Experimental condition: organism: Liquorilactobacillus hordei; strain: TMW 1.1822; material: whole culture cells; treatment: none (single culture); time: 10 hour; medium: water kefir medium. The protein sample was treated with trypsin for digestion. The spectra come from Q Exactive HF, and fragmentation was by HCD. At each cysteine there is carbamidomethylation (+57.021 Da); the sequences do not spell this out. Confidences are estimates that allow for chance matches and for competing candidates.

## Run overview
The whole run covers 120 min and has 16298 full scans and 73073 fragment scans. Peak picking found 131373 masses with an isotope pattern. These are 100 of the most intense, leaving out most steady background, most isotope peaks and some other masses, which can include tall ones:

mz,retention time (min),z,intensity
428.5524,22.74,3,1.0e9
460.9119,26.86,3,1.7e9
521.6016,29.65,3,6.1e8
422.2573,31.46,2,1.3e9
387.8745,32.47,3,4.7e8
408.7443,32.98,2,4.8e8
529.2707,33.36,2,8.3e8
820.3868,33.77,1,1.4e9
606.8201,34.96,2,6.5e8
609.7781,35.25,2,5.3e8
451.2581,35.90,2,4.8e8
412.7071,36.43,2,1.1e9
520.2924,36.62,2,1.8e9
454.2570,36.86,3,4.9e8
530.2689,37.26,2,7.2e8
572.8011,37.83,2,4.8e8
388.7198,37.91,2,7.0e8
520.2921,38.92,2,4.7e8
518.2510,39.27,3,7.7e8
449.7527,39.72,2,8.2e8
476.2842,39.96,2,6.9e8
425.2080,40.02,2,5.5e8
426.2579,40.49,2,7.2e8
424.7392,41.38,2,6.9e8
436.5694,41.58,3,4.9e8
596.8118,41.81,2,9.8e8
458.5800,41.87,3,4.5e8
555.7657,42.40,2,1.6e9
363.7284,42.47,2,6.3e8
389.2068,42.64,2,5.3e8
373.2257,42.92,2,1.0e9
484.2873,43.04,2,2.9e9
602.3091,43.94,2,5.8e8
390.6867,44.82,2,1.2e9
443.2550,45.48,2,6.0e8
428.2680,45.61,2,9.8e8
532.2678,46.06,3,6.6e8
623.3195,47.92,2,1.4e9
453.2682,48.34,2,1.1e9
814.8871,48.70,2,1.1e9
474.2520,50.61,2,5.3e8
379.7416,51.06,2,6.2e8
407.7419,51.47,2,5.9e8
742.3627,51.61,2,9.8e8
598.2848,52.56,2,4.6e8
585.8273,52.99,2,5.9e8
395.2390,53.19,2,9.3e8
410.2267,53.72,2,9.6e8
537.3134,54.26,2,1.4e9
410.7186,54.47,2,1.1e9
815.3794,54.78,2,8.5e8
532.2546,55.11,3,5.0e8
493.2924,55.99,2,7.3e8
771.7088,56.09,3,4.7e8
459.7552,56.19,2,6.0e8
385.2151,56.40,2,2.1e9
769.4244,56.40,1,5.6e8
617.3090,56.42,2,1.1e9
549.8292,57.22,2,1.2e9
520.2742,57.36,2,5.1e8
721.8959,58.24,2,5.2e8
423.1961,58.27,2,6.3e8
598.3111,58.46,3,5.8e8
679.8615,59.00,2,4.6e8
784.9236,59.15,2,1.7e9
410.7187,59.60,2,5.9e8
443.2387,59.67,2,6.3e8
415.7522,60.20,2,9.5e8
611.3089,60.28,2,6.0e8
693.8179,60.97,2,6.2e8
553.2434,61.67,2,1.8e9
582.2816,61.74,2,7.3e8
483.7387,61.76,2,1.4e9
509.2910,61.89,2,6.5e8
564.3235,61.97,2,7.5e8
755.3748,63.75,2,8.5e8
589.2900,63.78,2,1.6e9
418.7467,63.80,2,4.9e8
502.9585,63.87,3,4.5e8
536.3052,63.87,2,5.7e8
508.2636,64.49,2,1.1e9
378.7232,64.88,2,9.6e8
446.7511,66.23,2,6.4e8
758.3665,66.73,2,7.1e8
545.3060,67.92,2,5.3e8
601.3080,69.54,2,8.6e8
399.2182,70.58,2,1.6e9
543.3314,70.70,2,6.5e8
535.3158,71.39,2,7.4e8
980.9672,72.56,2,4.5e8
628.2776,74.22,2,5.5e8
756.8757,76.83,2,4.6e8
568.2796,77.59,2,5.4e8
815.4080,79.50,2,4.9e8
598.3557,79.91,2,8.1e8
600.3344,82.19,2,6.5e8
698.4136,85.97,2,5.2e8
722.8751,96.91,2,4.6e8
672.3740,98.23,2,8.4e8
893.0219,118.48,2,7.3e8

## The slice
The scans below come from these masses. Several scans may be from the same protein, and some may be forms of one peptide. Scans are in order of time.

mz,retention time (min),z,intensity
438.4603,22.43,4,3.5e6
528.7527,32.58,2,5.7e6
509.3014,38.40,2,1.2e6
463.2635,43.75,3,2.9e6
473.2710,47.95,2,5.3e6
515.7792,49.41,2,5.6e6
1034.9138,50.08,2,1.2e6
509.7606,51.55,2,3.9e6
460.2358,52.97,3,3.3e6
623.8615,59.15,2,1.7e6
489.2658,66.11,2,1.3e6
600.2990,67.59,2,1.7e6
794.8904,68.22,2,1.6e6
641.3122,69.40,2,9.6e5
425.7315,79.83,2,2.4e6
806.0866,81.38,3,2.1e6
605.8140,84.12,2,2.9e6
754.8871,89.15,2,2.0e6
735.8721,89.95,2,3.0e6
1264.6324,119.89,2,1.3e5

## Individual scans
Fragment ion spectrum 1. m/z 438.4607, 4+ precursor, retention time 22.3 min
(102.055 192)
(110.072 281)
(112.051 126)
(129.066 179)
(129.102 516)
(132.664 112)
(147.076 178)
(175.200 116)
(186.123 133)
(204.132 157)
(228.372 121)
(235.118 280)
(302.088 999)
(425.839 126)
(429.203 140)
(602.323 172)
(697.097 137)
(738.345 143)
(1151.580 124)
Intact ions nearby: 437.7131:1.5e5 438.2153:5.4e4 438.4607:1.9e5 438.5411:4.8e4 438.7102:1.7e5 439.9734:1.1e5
Rank 1: unidentified

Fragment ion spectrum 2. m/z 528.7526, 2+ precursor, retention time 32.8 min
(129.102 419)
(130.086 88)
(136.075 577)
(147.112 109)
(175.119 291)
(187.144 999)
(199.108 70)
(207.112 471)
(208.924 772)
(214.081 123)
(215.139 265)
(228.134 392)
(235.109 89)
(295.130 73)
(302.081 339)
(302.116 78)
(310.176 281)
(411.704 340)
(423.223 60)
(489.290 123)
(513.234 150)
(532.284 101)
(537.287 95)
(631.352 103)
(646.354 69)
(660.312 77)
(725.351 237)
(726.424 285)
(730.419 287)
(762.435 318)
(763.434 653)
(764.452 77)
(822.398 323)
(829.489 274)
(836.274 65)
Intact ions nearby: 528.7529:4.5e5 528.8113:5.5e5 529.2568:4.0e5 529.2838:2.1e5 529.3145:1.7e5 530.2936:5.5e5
Rank 1: YAPTQADYK
Est. probability: 0.75
Other candidates: another sequence or form (0.25)
Protein: DNA-directed DNA polymerase (BSQ49_02875, A0A3Q8C8X5, Liquorilactobacillus hordei), if the peptide is right
Peak identities: {"y1-H2O": 129.102, "y1-NH3": 130.086, "immonium Y": 136.075, "y1": 147.112, "a2": 207.112, "b2": 235.109, "y2": 310.176, "y7++": 411.704, "int PTQAD": 513.234, "y6": 725.351, "y7": 822.398}

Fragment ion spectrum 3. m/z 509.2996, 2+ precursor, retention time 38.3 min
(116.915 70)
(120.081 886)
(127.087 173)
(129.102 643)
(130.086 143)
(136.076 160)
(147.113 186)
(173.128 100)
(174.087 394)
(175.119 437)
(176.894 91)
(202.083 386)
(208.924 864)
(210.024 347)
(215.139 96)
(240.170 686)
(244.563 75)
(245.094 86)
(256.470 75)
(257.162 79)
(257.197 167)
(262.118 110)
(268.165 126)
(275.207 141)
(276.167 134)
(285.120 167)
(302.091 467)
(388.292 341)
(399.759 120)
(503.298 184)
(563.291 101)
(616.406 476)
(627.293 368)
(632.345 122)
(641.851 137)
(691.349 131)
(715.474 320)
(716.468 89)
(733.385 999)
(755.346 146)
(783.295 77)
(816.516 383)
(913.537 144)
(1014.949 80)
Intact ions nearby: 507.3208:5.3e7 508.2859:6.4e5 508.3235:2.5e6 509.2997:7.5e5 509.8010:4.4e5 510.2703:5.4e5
Rank 1: NSTVIDLKK
Est. probability: 0.99
Other candidates: none in contention
Protein: DNA-directed DNA polymerase (BSQ49_02875, A0A3Q8C8X5, Liquorilactobacillus hordei)
Peak identities: {"y1-H2O": 129.102, "y1-NH3": 130.086, "y1": 147.113, "a2": 174.087, "b2": 202.083, "y2-H2O": 257.197, "y2": 275.207, "b3-H2O": 285.120, "y3": 388.292, "y7-H2O++": 399.759, "y5": 616.406, "y6": 715.474, "y7": 816.516}

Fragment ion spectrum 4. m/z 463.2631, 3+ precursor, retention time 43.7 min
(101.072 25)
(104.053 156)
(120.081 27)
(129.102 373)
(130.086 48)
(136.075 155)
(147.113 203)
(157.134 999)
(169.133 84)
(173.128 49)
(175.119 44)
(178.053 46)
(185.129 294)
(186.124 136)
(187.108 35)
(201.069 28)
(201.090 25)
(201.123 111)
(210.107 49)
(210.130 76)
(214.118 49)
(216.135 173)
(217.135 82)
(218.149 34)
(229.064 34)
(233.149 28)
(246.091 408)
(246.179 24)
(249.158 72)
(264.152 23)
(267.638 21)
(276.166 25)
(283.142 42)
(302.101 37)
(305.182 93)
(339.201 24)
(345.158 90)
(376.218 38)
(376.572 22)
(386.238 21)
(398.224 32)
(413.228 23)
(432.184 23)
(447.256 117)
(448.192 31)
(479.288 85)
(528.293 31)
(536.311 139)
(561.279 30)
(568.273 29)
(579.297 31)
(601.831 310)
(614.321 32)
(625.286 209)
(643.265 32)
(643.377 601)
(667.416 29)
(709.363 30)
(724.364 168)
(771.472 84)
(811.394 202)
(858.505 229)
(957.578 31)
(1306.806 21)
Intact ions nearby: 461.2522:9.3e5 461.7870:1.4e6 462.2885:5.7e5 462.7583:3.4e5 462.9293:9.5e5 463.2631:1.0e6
Rank 1: AIMNVSKPVAASAK as its M+1 isotope
Est. probability: 0.99
Other candidates: none in contention
Protein: DNA-directed DNA polymerase (BSQ49_02875, A0A3Q8C8X5, Liquorilactobacillus hordei)
Peak identities: {"immonium M": 104.053, "y1-H2O": 129.102, "y1-NH3": 130.086, "y1": 147.113, "a2": 157.134, "b2": 185.129, "int NV-CO": 186.124, "int VS": 187.108, "y2-NH3": 201.123, "int NV": 214.118, "int SK": 216.135, "y2": 218.149, "int MN": 246.091, "y3": 305.182, "int PVAA": 339.201, "int MNV": 345.158, "y4": 376.218, "y8++": 386.238, "y5": 447.256, "y10++": 479.288, "y11++": 536.311, "y12++": 601.831, "y7": 643.377, "y8": 771.472, "y9": 858.505, "y10": 957.578}

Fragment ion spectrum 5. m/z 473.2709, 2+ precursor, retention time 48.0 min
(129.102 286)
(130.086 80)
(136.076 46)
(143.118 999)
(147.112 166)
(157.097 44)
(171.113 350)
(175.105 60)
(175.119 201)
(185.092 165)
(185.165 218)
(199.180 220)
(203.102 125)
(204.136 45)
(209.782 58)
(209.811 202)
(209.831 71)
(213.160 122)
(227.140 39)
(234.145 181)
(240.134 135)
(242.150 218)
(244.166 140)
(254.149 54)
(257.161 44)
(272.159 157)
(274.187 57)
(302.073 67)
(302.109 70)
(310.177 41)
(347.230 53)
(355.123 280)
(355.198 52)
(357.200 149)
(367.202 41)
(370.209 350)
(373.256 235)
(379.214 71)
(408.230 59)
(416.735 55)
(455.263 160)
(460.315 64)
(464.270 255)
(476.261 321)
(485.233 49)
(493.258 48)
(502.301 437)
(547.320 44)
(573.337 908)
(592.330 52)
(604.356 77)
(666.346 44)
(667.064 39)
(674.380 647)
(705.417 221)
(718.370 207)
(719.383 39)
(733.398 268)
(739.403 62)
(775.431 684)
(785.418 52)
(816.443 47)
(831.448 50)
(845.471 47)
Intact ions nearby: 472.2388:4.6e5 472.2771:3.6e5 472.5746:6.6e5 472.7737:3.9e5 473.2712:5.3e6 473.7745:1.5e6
Rank 1: GLTTAEVVR
Est. probability: 0.99
Other candidates: none in contention
Protein: 6-phospho-beta-glucosidase (BSQ49_09735, A0A3S6QQX8, Liquorilactobacillus hordei)
Peak identities: {"a2": 143.118, "b2": 171.113, "y1": 175.119, "int TT-H2O": 185.092, "int TT": 203.102, "a3": 244.166, "b3-H2O": 254.149, "y2-NH3": 257.161, "b3": 272.159, "y2": 274.187, "b4-H2O": 355.198, "y3": 373.256, "y7-H2O++": 379.214, "prec-H2O++": 464.270, "y4": 502.301, "y5": 573.337, "y6": 674.380, "y7": 775.431}

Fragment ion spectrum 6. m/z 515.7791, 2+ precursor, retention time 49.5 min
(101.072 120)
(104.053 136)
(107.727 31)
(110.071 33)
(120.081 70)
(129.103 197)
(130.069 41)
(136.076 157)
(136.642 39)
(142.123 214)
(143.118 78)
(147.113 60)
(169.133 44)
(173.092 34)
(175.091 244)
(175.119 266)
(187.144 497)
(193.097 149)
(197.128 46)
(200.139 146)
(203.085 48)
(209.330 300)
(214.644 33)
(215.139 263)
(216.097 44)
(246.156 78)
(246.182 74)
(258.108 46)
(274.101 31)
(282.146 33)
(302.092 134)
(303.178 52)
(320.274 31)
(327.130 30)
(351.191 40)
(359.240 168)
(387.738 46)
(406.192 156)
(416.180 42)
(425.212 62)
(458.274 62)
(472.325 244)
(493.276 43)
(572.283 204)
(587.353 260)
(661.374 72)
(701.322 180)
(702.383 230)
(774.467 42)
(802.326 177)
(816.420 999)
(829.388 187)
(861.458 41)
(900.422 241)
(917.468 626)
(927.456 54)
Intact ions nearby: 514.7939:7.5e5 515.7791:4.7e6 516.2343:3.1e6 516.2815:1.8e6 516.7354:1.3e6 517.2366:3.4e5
Rank 1: ITNDDLIAR
Est. probability: 0.99
Other candidates: none in contention
Protein: DNA-directed DNA polymerase (BSQ49_02875, A0A3Q8C8X5, Liquorilactobacillus hordei)
Peak identities: {"y1": 175.119, "a2": 187.144, "b2-H2O": 197.128, "b2": 215.139, "int TN": 216.097, "y2": 246.156, "y3": 359.240, "y4": 472.325, "y5": 587.353, "y6": 702.383, "y7": 816.420, "y8": 917.468}
Probably co-isolated: MAQEFSYR [z=2] - b2 203.085, y3 425.212, y4 572.283, y5 701.322, y6 829.388, y7 900.422

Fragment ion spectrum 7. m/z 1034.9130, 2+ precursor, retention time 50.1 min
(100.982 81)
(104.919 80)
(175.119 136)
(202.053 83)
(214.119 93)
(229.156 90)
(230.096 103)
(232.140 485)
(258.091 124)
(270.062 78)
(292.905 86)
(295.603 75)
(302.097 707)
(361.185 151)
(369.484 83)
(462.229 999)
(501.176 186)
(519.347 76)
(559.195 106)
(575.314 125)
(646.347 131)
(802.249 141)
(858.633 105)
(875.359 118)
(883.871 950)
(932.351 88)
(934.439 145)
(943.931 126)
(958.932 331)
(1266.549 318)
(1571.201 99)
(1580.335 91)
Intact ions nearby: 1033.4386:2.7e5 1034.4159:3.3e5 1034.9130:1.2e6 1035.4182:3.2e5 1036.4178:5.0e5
Rank 1: DGEPCNECATCQAITEGR as its M+1 isotope
Est. probability: 0.99
Other candidates: none in contention
Protein: DNA-directed DNA polymerase (BSQ49_02875, A0A3Q8C8X5, Liquorilactobacillus hordei)
Peak identities: {"y1": 175.119, "int PC-CO": 230.096, "y2": 232.140, "int PC": 258.091, "b3": 302.097, "y3": 361.185, "y4": 462.229, "int EPCN": 501.176, "y5": 575.314, "y6": 646.347, "y15-NH3++": 875.359, "y15++": 883.871, "y8": 934.439, "y11": 1266.549}

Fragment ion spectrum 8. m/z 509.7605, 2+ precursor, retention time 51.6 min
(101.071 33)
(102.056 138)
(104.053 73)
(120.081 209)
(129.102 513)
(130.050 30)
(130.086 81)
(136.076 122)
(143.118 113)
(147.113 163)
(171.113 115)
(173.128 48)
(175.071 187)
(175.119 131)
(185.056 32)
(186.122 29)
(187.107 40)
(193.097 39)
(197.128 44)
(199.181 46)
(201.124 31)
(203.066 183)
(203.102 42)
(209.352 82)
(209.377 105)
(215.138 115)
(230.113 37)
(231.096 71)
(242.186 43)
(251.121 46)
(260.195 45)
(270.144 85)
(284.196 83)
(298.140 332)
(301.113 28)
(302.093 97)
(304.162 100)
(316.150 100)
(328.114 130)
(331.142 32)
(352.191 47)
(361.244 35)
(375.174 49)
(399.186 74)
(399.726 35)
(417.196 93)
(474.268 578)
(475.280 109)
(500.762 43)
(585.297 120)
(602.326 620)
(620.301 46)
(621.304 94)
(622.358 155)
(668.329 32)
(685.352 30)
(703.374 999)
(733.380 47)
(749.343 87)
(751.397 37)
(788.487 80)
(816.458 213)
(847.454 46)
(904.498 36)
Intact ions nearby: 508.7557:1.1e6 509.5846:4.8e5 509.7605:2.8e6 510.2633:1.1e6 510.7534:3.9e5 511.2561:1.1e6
Rank 1: DSLTQGLER
Est. probability: 0.99
Other candidates: none in contention
Protein: DNA-directed DNA polymerase (BSQ49_02875, A0A3Q8C8X5, Liquorilactobacillus hordei)
Peak identities: {"immonium Q": 101.071, "immonium E": 102.056, "int GL-CO": 143.118, "int GL": 171.113, "int SL-CO": 173.128, "a2": 175.071, "y1": 175.119, "b2-H2O": 185.056, "int LT-H2O": 197.128, "int SL": 201.124, "b2": 203.066, "int LT": 215.138, "int TQ": 230.113, "b3-H2O": 298.140, "y2": 304.162, "b3": 316.150, "y6++": 352.191, "b4-H2O": 399.186, "y7-H2O++": 399.726, "b4": 417.196, "y4": 474.268, "prec-H2O++": 500.762, "y5-NH3": 585.297, "y5": 602.326, "y6": 703.374, "y7": 816.458}

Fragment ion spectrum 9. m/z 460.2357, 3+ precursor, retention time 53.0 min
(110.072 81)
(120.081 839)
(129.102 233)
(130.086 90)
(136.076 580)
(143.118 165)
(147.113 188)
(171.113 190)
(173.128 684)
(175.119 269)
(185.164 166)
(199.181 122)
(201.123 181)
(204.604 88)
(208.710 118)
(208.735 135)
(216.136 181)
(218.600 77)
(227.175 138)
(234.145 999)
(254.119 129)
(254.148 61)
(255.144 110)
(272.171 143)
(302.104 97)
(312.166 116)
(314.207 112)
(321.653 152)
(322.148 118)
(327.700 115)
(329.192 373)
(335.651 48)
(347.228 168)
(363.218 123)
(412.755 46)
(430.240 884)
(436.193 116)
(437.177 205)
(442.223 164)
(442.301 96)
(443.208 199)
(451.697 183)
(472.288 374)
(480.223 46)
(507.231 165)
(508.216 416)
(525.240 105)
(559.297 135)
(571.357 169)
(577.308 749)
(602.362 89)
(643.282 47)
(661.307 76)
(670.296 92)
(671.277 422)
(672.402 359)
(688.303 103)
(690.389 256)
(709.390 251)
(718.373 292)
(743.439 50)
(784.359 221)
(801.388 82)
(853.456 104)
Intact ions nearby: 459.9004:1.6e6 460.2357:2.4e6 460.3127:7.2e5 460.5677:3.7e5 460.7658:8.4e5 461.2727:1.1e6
Rank 1: QTSHAYLFTGPR as its M+1 isotope
Est. probability: 0.99
Other candidates: none in contention
Protein: DNA-directed DNA polymerase (BSQ49_02875, A0A3Q8C8X5, Liquorilactobacillus hordei)
Peak identities: {"immonium H": 110.072, "immonium F": 120.081, "immonium Y": 136.076, "y1": 175.119, "b4-H2O++": 218.600, "b5-H2O++": 254.119, "y2-NH3": 255.144, "y2": 272.171, "y3-NH3": 312.166, "y3": 329.192, "b6-H2O++": 335.651, "y4": 430.240, "b4-H2O": 436.193, "b4-NH3": 437.177, "b5-H2O": 507.231, "b5-NH3": 508.216, "b5": 525.240, "y5-H2O": 559.297, "y5": 577.308, "b6-H2O": 670.296, "b6-NH3": 671.277, "b6": 688.303, "y6": 690.389, "b7-NH3": 784.359, "b7": 801.388, "y7": 853.456}

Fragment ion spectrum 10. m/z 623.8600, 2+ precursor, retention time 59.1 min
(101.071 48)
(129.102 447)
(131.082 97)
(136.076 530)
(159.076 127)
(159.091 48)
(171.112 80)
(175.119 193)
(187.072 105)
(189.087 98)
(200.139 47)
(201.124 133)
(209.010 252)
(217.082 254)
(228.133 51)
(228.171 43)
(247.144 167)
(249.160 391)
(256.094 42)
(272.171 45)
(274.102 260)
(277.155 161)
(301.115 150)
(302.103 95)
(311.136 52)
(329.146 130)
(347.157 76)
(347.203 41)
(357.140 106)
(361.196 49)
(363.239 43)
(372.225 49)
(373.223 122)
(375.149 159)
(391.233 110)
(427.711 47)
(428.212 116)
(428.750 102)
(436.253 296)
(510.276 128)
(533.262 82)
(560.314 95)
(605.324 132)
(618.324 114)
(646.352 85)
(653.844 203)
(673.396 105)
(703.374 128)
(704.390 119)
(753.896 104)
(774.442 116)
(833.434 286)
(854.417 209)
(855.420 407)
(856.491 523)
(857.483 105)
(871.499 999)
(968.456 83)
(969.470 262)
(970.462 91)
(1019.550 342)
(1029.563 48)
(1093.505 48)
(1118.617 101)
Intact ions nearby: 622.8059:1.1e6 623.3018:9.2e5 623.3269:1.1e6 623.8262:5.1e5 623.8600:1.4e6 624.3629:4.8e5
Rank 1: KVYPILADATR
Est. probability: 0.99
Other candidates: none in contention
Protein: DNA-directed DNA polymerase (BSQ49_02875, A0A3Q8C8X5, Liquorilactobacillus hordei)
Peak identities: {"immonium Y": 136.076, "y1": 175.119, "b2": 228.171, "y3": 347.203, "a3": 363.239, "b3-H2O": 373.223, "b3": 391.233, "y8++": 428.750, "y9++": 510.276, "y5": 533.262, "y6": 646.352, "y8": 856.491, "y9": 1019.550, "y10": 1118.617}

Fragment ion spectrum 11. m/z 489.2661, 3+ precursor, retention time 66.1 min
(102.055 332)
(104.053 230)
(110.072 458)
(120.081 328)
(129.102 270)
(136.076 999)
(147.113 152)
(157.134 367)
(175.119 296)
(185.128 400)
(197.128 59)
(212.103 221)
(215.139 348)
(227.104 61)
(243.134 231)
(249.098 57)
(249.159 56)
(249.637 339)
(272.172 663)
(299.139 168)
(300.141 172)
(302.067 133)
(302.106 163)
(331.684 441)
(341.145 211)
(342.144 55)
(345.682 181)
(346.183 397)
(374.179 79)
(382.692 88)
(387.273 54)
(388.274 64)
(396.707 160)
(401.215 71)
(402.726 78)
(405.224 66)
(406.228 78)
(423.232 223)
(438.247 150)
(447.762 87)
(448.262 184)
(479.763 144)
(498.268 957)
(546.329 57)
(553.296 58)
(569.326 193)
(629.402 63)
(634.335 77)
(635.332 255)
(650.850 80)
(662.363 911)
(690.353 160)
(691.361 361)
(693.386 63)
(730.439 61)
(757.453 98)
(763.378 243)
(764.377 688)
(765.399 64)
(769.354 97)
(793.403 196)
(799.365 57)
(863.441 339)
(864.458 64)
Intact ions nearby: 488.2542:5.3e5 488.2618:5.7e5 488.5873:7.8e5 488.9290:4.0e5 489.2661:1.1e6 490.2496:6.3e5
Rank 1: unknown

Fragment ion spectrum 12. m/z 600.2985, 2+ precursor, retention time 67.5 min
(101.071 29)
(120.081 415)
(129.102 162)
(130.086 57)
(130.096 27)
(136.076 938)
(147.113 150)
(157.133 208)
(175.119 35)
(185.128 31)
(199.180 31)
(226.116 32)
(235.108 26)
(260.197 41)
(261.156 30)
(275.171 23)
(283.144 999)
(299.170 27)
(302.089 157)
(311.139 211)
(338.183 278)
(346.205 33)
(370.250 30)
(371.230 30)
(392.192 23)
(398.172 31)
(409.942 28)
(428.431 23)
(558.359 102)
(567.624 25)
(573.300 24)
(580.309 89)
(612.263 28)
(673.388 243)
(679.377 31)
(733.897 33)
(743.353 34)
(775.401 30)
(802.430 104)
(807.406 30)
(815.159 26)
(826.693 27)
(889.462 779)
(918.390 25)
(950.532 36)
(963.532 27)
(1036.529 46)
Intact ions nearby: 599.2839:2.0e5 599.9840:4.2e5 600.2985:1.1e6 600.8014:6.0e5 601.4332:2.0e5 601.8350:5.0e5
Rank 1: YFSEN(deam)GIQIK
Est. probability: 0.99
Other candidates: none in contention
Protein: 6-phospho-beta-glucosidase (BSQ49_09735, A0A3S6QQX8, Liquorilactobacillus hordei)
Peak identities: {"immonium Q": 101.071, "immonium F": 120.081, "y1-H2O": 129.102, "y1-NH3": 130.086, "immonium Y": 136.076, "y1": 147.113, "int FS": 235.108, "y2": 260.197, "a2": 283.144, "int GIQ": 299.170, "b2": 311.139, "y3-NH3": 371.230, "b3": 398.172, "y5": 558.359, "y6": 673.388, "y7": 802.430, "y8": 889.462, "y9": 1036.529}

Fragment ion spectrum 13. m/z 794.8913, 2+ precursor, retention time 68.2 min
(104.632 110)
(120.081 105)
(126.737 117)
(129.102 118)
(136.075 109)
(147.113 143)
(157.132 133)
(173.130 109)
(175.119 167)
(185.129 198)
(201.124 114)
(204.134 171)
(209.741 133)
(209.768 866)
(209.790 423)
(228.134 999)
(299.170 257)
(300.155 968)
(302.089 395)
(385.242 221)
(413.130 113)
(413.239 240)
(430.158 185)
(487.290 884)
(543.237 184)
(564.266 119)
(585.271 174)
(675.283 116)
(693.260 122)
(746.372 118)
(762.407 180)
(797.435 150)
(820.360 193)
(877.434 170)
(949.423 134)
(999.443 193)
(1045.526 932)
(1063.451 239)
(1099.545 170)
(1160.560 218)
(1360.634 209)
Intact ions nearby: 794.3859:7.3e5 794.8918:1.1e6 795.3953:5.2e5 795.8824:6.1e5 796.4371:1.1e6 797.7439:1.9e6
Rank 1: AIDILNEQQQNM(ox)R
Est. probability: 0.99
Other candidates: none in contention
Protein: DNA-directed DNA polymerase (BSQ49_02875, A0A3Q8C8X5, Liquorilactobacillus hordei)
Peak identities: {"a2": 157.132, "y1": 175.119, "b2": 185.129, "b3": 300.155, "a4": 385.242, "b4": 413.239, "y4": 564.266, "y5-NH3": 675.283, "y6": 820.360, "y7": 949.423, "y8": 1063.451}

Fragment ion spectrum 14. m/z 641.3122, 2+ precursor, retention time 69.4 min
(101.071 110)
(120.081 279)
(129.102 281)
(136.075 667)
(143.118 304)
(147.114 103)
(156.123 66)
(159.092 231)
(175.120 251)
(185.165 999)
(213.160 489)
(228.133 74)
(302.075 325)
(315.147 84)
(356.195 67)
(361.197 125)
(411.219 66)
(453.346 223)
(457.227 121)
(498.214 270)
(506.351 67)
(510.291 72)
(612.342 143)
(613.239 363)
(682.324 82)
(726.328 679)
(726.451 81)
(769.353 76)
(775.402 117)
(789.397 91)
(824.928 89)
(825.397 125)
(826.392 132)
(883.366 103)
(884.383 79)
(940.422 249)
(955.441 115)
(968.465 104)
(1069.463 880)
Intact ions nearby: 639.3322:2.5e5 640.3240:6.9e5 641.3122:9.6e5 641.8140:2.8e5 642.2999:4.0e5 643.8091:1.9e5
Rank 1: LVEDVIDYCR
Est. probability: 0.99
Other candidates: none in contention
Protein: DNA-directed DNA polymerase (BSQ49_02875, A0A3Q8C8X5, Liquorilactobacillus hordei)
Peak identities: {"immonium Y": 136.075, "y1": 175.120, "a2": 185.165, "b2": 213.160, "b4": 457.227, "y3": 498.214, "y4": 613.239, "y5": 726.328, "y6": 825.397, "y7": 940.422, "y8": 1069.463}

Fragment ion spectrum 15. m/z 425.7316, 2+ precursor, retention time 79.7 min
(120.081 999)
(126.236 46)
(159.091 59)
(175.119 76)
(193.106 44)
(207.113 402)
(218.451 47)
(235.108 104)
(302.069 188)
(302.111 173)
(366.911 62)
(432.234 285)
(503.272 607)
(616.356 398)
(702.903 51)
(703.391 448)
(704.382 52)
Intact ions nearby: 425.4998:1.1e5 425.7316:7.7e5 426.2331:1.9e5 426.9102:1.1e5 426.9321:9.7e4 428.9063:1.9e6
Rank 1: FSIAWAR
Est. probability: 0.99
Other candidates: none in contention
Protein: 6-phospho-beta-glucosidase (BSQ49_09735, A0A3S6QQX8, Liquorilactobacillus hordei)
Peak identities: {"immonium F": 120.081, "immonium W": 159.091, "y1": 175.119, "a2": 207.113, "b2": 235.108, "y3": 432.234, "y4": 503.272, "y5": 616.356, "y6": 703.391}

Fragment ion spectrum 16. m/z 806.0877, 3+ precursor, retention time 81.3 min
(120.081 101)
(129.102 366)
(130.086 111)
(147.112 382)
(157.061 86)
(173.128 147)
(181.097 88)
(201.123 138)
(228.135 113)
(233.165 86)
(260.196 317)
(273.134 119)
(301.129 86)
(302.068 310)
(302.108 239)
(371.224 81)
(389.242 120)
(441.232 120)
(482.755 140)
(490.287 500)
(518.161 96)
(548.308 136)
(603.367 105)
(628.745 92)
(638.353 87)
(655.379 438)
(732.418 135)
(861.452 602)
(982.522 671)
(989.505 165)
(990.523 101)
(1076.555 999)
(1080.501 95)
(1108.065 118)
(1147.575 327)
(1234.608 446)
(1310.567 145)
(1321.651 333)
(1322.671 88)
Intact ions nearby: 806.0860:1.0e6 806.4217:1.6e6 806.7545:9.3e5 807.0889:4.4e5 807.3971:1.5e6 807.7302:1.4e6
Rank 1: KVEINAPTELSSASQEEITELK
Est. probability: 0.99
Other candidates: none in contention
Protein: DNA-directed DNA polymerase (BSQ49_02875, A0A3Q8C8X5, Liquorilactobacillus hordei)
Peak identities: {"y1-H2O": 129.102, "y1-NH3": 130.086, "y1": 147.112, "int LS-CO": 173.128, "int LS": 201.123, "int IN": 228.135, "y2": 260.196, "y3-H2O": 371.224, "y3": 389.242, "int PTEL": 441.232, "b9-H2O++": 482.755, "y4": 490.287, "b10++": 548.308, "y5": 603.367, "b6-NH3": 638.353, "b6": 655.379, "y6": 732.418, "y7": 861.452, "b9": 982.522, "y8": 989.505, "y9": 1076.555, "y10": 1147.575, "y11": 1234.608, "y12": 1321.651, "b13-H2O": 1322.671}

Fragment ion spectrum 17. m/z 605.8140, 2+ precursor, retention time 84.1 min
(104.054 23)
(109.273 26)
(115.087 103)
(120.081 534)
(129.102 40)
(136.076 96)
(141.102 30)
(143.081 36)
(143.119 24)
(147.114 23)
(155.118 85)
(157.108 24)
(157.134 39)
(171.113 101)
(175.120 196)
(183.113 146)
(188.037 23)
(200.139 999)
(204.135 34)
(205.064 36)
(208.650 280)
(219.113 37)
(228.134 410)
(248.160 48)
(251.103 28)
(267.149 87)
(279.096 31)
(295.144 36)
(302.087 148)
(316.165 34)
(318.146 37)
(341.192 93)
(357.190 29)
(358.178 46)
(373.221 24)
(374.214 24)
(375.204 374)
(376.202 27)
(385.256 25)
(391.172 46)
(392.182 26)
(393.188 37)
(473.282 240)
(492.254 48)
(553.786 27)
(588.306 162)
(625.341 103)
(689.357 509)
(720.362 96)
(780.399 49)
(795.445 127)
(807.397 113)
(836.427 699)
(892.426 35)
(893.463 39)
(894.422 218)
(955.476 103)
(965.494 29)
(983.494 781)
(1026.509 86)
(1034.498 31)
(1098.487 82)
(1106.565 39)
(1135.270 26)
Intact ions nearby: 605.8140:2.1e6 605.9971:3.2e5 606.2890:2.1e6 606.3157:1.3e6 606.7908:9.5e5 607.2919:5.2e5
Rank 1: NLFFTDVQAR
Est. probability: 0.99
Other candidates: none in contention
Protein: 6-phospho-beta-glucosidase (BSQ49_09735, A0A3S6QQX8, Liquorilactobacillus hordei)
Peak identities: {"immonium F": 120.081, "y1-H2O": 157.108, "y1": 175.120, "a2": 200.139, "b2": 228.134, "int FF-CO": 267.149, "int FF": 295.144, "b3-H2O": 357.190, "b3-NH3": 358.178, "y3": 374.214, "b3": 375.204, "y4": 473.282, "y8++": 492.254, "y5": 588.306, "y6": 689.357, "y7": 836.427, "y8-H2O": 965.494, "y8": 983.494}

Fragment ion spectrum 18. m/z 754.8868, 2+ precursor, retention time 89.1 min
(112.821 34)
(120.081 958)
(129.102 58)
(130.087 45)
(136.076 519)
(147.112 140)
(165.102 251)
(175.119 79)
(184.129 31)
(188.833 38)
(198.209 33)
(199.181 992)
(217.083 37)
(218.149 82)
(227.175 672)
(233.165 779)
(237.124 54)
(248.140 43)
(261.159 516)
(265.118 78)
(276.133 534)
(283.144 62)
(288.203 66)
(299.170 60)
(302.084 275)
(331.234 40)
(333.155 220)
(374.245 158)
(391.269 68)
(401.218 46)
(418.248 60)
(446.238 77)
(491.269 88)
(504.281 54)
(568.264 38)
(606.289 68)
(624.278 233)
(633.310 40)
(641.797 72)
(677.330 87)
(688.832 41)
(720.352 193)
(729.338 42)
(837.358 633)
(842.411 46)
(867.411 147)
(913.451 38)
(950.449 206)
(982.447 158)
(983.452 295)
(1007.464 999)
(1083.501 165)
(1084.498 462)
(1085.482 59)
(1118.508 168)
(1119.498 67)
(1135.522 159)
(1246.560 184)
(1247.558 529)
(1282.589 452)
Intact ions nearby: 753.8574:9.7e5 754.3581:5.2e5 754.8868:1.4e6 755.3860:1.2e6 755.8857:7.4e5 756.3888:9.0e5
Rank 1: LIFQGICADCLAK
Est. probability: 0.99
Other candidates: none in contention
Protein: Transcriptional repressor (BSQ49_06430, A0A3Q8CKC2, Liquorilactobacillus hordei)
Peak identities: {"immonium F": 120.081, "y1-H2O": 129.102, "y1-NH3": 130.087, "y1": 147.112, "a2": 199.181, "y2": 218.149, "b2": 227.175, "int FQ-CO": 248.140, "int FQ": 276.133, "int QGI": 299.170, "y3": 331.234, "int FQG": 333.155, "b3": 374.245, "int IFQG": 446.238, "y4": 491.269, "y10++": 568.264, "y5": 606.289, "y11++": 641.797, "y6": 677.330, "y7": 837.358, "y8": 950.449, "y9": 1007.464, "y10-NH3": 1118.508, "y10": 1135.522, "y11": 1282.589}
Probably co-isolated: LFYTDFSESELR [z=2] - y1 175.119, b2 261.159, y2 288.203, y4 504.281, y6 720.352, y8 982.447, y9 1083.501, y10 1246.560

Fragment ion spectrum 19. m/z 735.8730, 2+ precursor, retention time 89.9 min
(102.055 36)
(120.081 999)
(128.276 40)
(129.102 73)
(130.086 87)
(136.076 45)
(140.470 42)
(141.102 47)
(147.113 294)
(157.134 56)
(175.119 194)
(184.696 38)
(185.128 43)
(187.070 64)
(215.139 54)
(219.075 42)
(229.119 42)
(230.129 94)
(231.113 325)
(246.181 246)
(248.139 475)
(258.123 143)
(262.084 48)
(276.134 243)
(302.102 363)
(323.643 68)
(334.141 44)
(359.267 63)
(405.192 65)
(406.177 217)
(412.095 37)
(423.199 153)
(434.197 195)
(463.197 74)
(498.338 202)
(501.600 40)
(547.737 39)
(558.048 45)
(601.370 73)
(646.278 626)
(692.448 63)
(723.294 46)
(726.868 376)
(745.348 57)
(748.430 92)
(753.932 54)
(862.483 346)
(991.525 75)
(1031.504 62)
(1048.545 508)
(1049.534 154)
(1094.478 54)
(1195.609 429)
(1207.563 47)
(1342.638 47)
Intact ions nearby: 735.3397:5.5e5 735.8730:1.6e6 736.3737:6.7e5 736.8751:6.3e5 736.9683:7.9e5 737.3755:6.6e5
Rank 1: QFFGENFNQIVK
Est. probability: 0.99
Other candidates: none in contention
Protein: DNA-directed DNA polymerase (BSQ49_02875, A0A3Q8C8X5, Liquorilactobacillus hordei)
Peak identities: {"immonium E": 102.055, "immonium F": 120.081, "y1-H2O": 129.102, "y1-NH3": 130.086, "y1": 147.113, "int GE": 187.070, "y2": 246.181, "a2": 248.139, "b2-H2O": 258.123, "b2": 276.134, "int FGE": 334.141, "y3": 359.267, "b3-H2O": 405.192, "b3-NH3": 406.177, "b3": 423.199, "b4-NH3": 463.197, "y5": 601.370, "prec-H2O++": 726.868, "y6": 748.430, "y7": 862.483, "y8": 991.525, "y9-NH3": 1031.504, "y9": 1048.545, "b9-H2O": 1094.478, "y10": 1195.609, "b10-H2O": 1207.563}

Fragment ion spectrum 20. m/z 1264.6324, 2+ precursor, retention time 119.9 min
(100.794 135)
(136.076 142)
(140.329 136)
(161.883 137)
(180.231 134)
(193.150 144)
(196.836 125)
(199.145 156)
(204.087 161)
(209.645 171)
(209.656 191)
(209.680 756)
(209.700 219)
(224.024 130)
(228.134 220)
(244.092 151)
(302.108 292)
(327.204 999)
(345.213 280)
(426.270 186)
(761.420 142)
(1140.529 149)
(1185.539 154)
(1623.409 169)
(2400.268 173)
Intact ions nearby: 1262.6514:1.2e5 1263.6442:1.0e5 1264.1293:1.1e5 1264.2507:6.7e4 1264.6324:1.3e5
Rank 1: no confident match

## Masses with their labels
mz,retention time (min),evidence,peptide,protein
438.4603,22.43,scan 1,not assigned,-
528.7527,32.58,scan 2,YAPTQADYK (uncertain),"DNA-directed DNA polymerase (A0A3Q8C8X5), if the peptide is right"
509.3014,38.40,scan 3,NSTVIDLKK,DNA-directed DNA polymerase (A0A3Q8C8X5)
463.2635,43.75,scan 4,AIMNVSKPVAASAK as its M+1 isotope,DNA-directed DNA polymerase (A0A3Q8C8X5)
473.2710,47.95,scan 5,GLTTAEVVR,6-phospho-beta-glucosidase (A0A3S6QQX8)
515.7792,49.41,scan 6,ITNDDLIAR,DNA-directed DNA polymerase (A0A3Q8C8X5)
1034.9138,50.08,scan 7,DGEPCNECATCQAITEGR as its M+1 isotope,DNA-directed DNA polymerase (A0A3Q8C8X5)
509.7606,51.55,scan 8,DSLTQGLER,DNA-directed DNA polymerase (A0A3Q8C8X5)
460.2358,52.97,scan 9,QTSHAYLFTGPR as its M+1 isotope,DNA-directed DNA polymerase (A0A3Q8C8X5)
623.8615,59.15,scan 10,KVYPILADATR,DNA-directed DNA polymerase (A0A3Q8C8X5)
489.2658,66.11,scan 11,not assigned,-
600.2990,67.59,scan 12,YFSEN(deam)GIQIK,6-phospho-beta-glucosidase (A0A3S6QQX8)
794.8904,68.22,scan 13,AIDILNEQQQNM(ox)R,DNA-directed DNA polymerase (A0A3Q8C8X5)
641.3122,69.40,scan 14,LVEDVIDYCR,DNA-directed DNA polymerase (A0A3Q8C8X5)
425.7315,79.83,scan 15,FSIAWAR,6-phospho-beta-glucosidase (A0A3S6QQX8)
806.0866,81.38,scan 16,KVEINAPTELSSASQEEITELK,DNA-directed DNA polymerase (A0A3Q8C8X5)
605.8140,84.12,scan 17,NLFFTDVQAR,6-phospho-beta-glucosidase (A0A3S6QQX8)
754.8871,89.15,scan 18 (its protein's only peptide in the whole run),LIFQGICADCLAK,Transcriptional repressor (A0A3Q8CKC2) (rests on one peptide)
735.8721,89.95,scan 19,QFFGENFNQIVK,DNA-directed DNA polymerase (A0A3Q8C8X5)
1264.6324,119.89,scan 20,not assigned,-

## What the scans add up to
- Scans 3, 4, 6, 7, 8, 9, 10, 13, 14, 16 and 19: 11 peptides of DNA-directed DNA polymerase (BSQ49_02875, A0A3Q8C8X5, Liquorilactobacillus hordei). These scans cover residues 36-47, 69-86, 178-186, 281-290, 329-341, 363-384, 419-437, 460-473, 496-504 and 559-570 of its 574 residues. Scan 2 may belong here too.
- Scans 5, 12, 15 and 17: 4 peptides of 6-phospho-beta-glucosidase (BSQ49_09735, A0A3S6QQX8, Liquorilactobacillus hordei). These scans cover residues 35-43, 102-108, 275-284 and 294-303 of its 485 residues.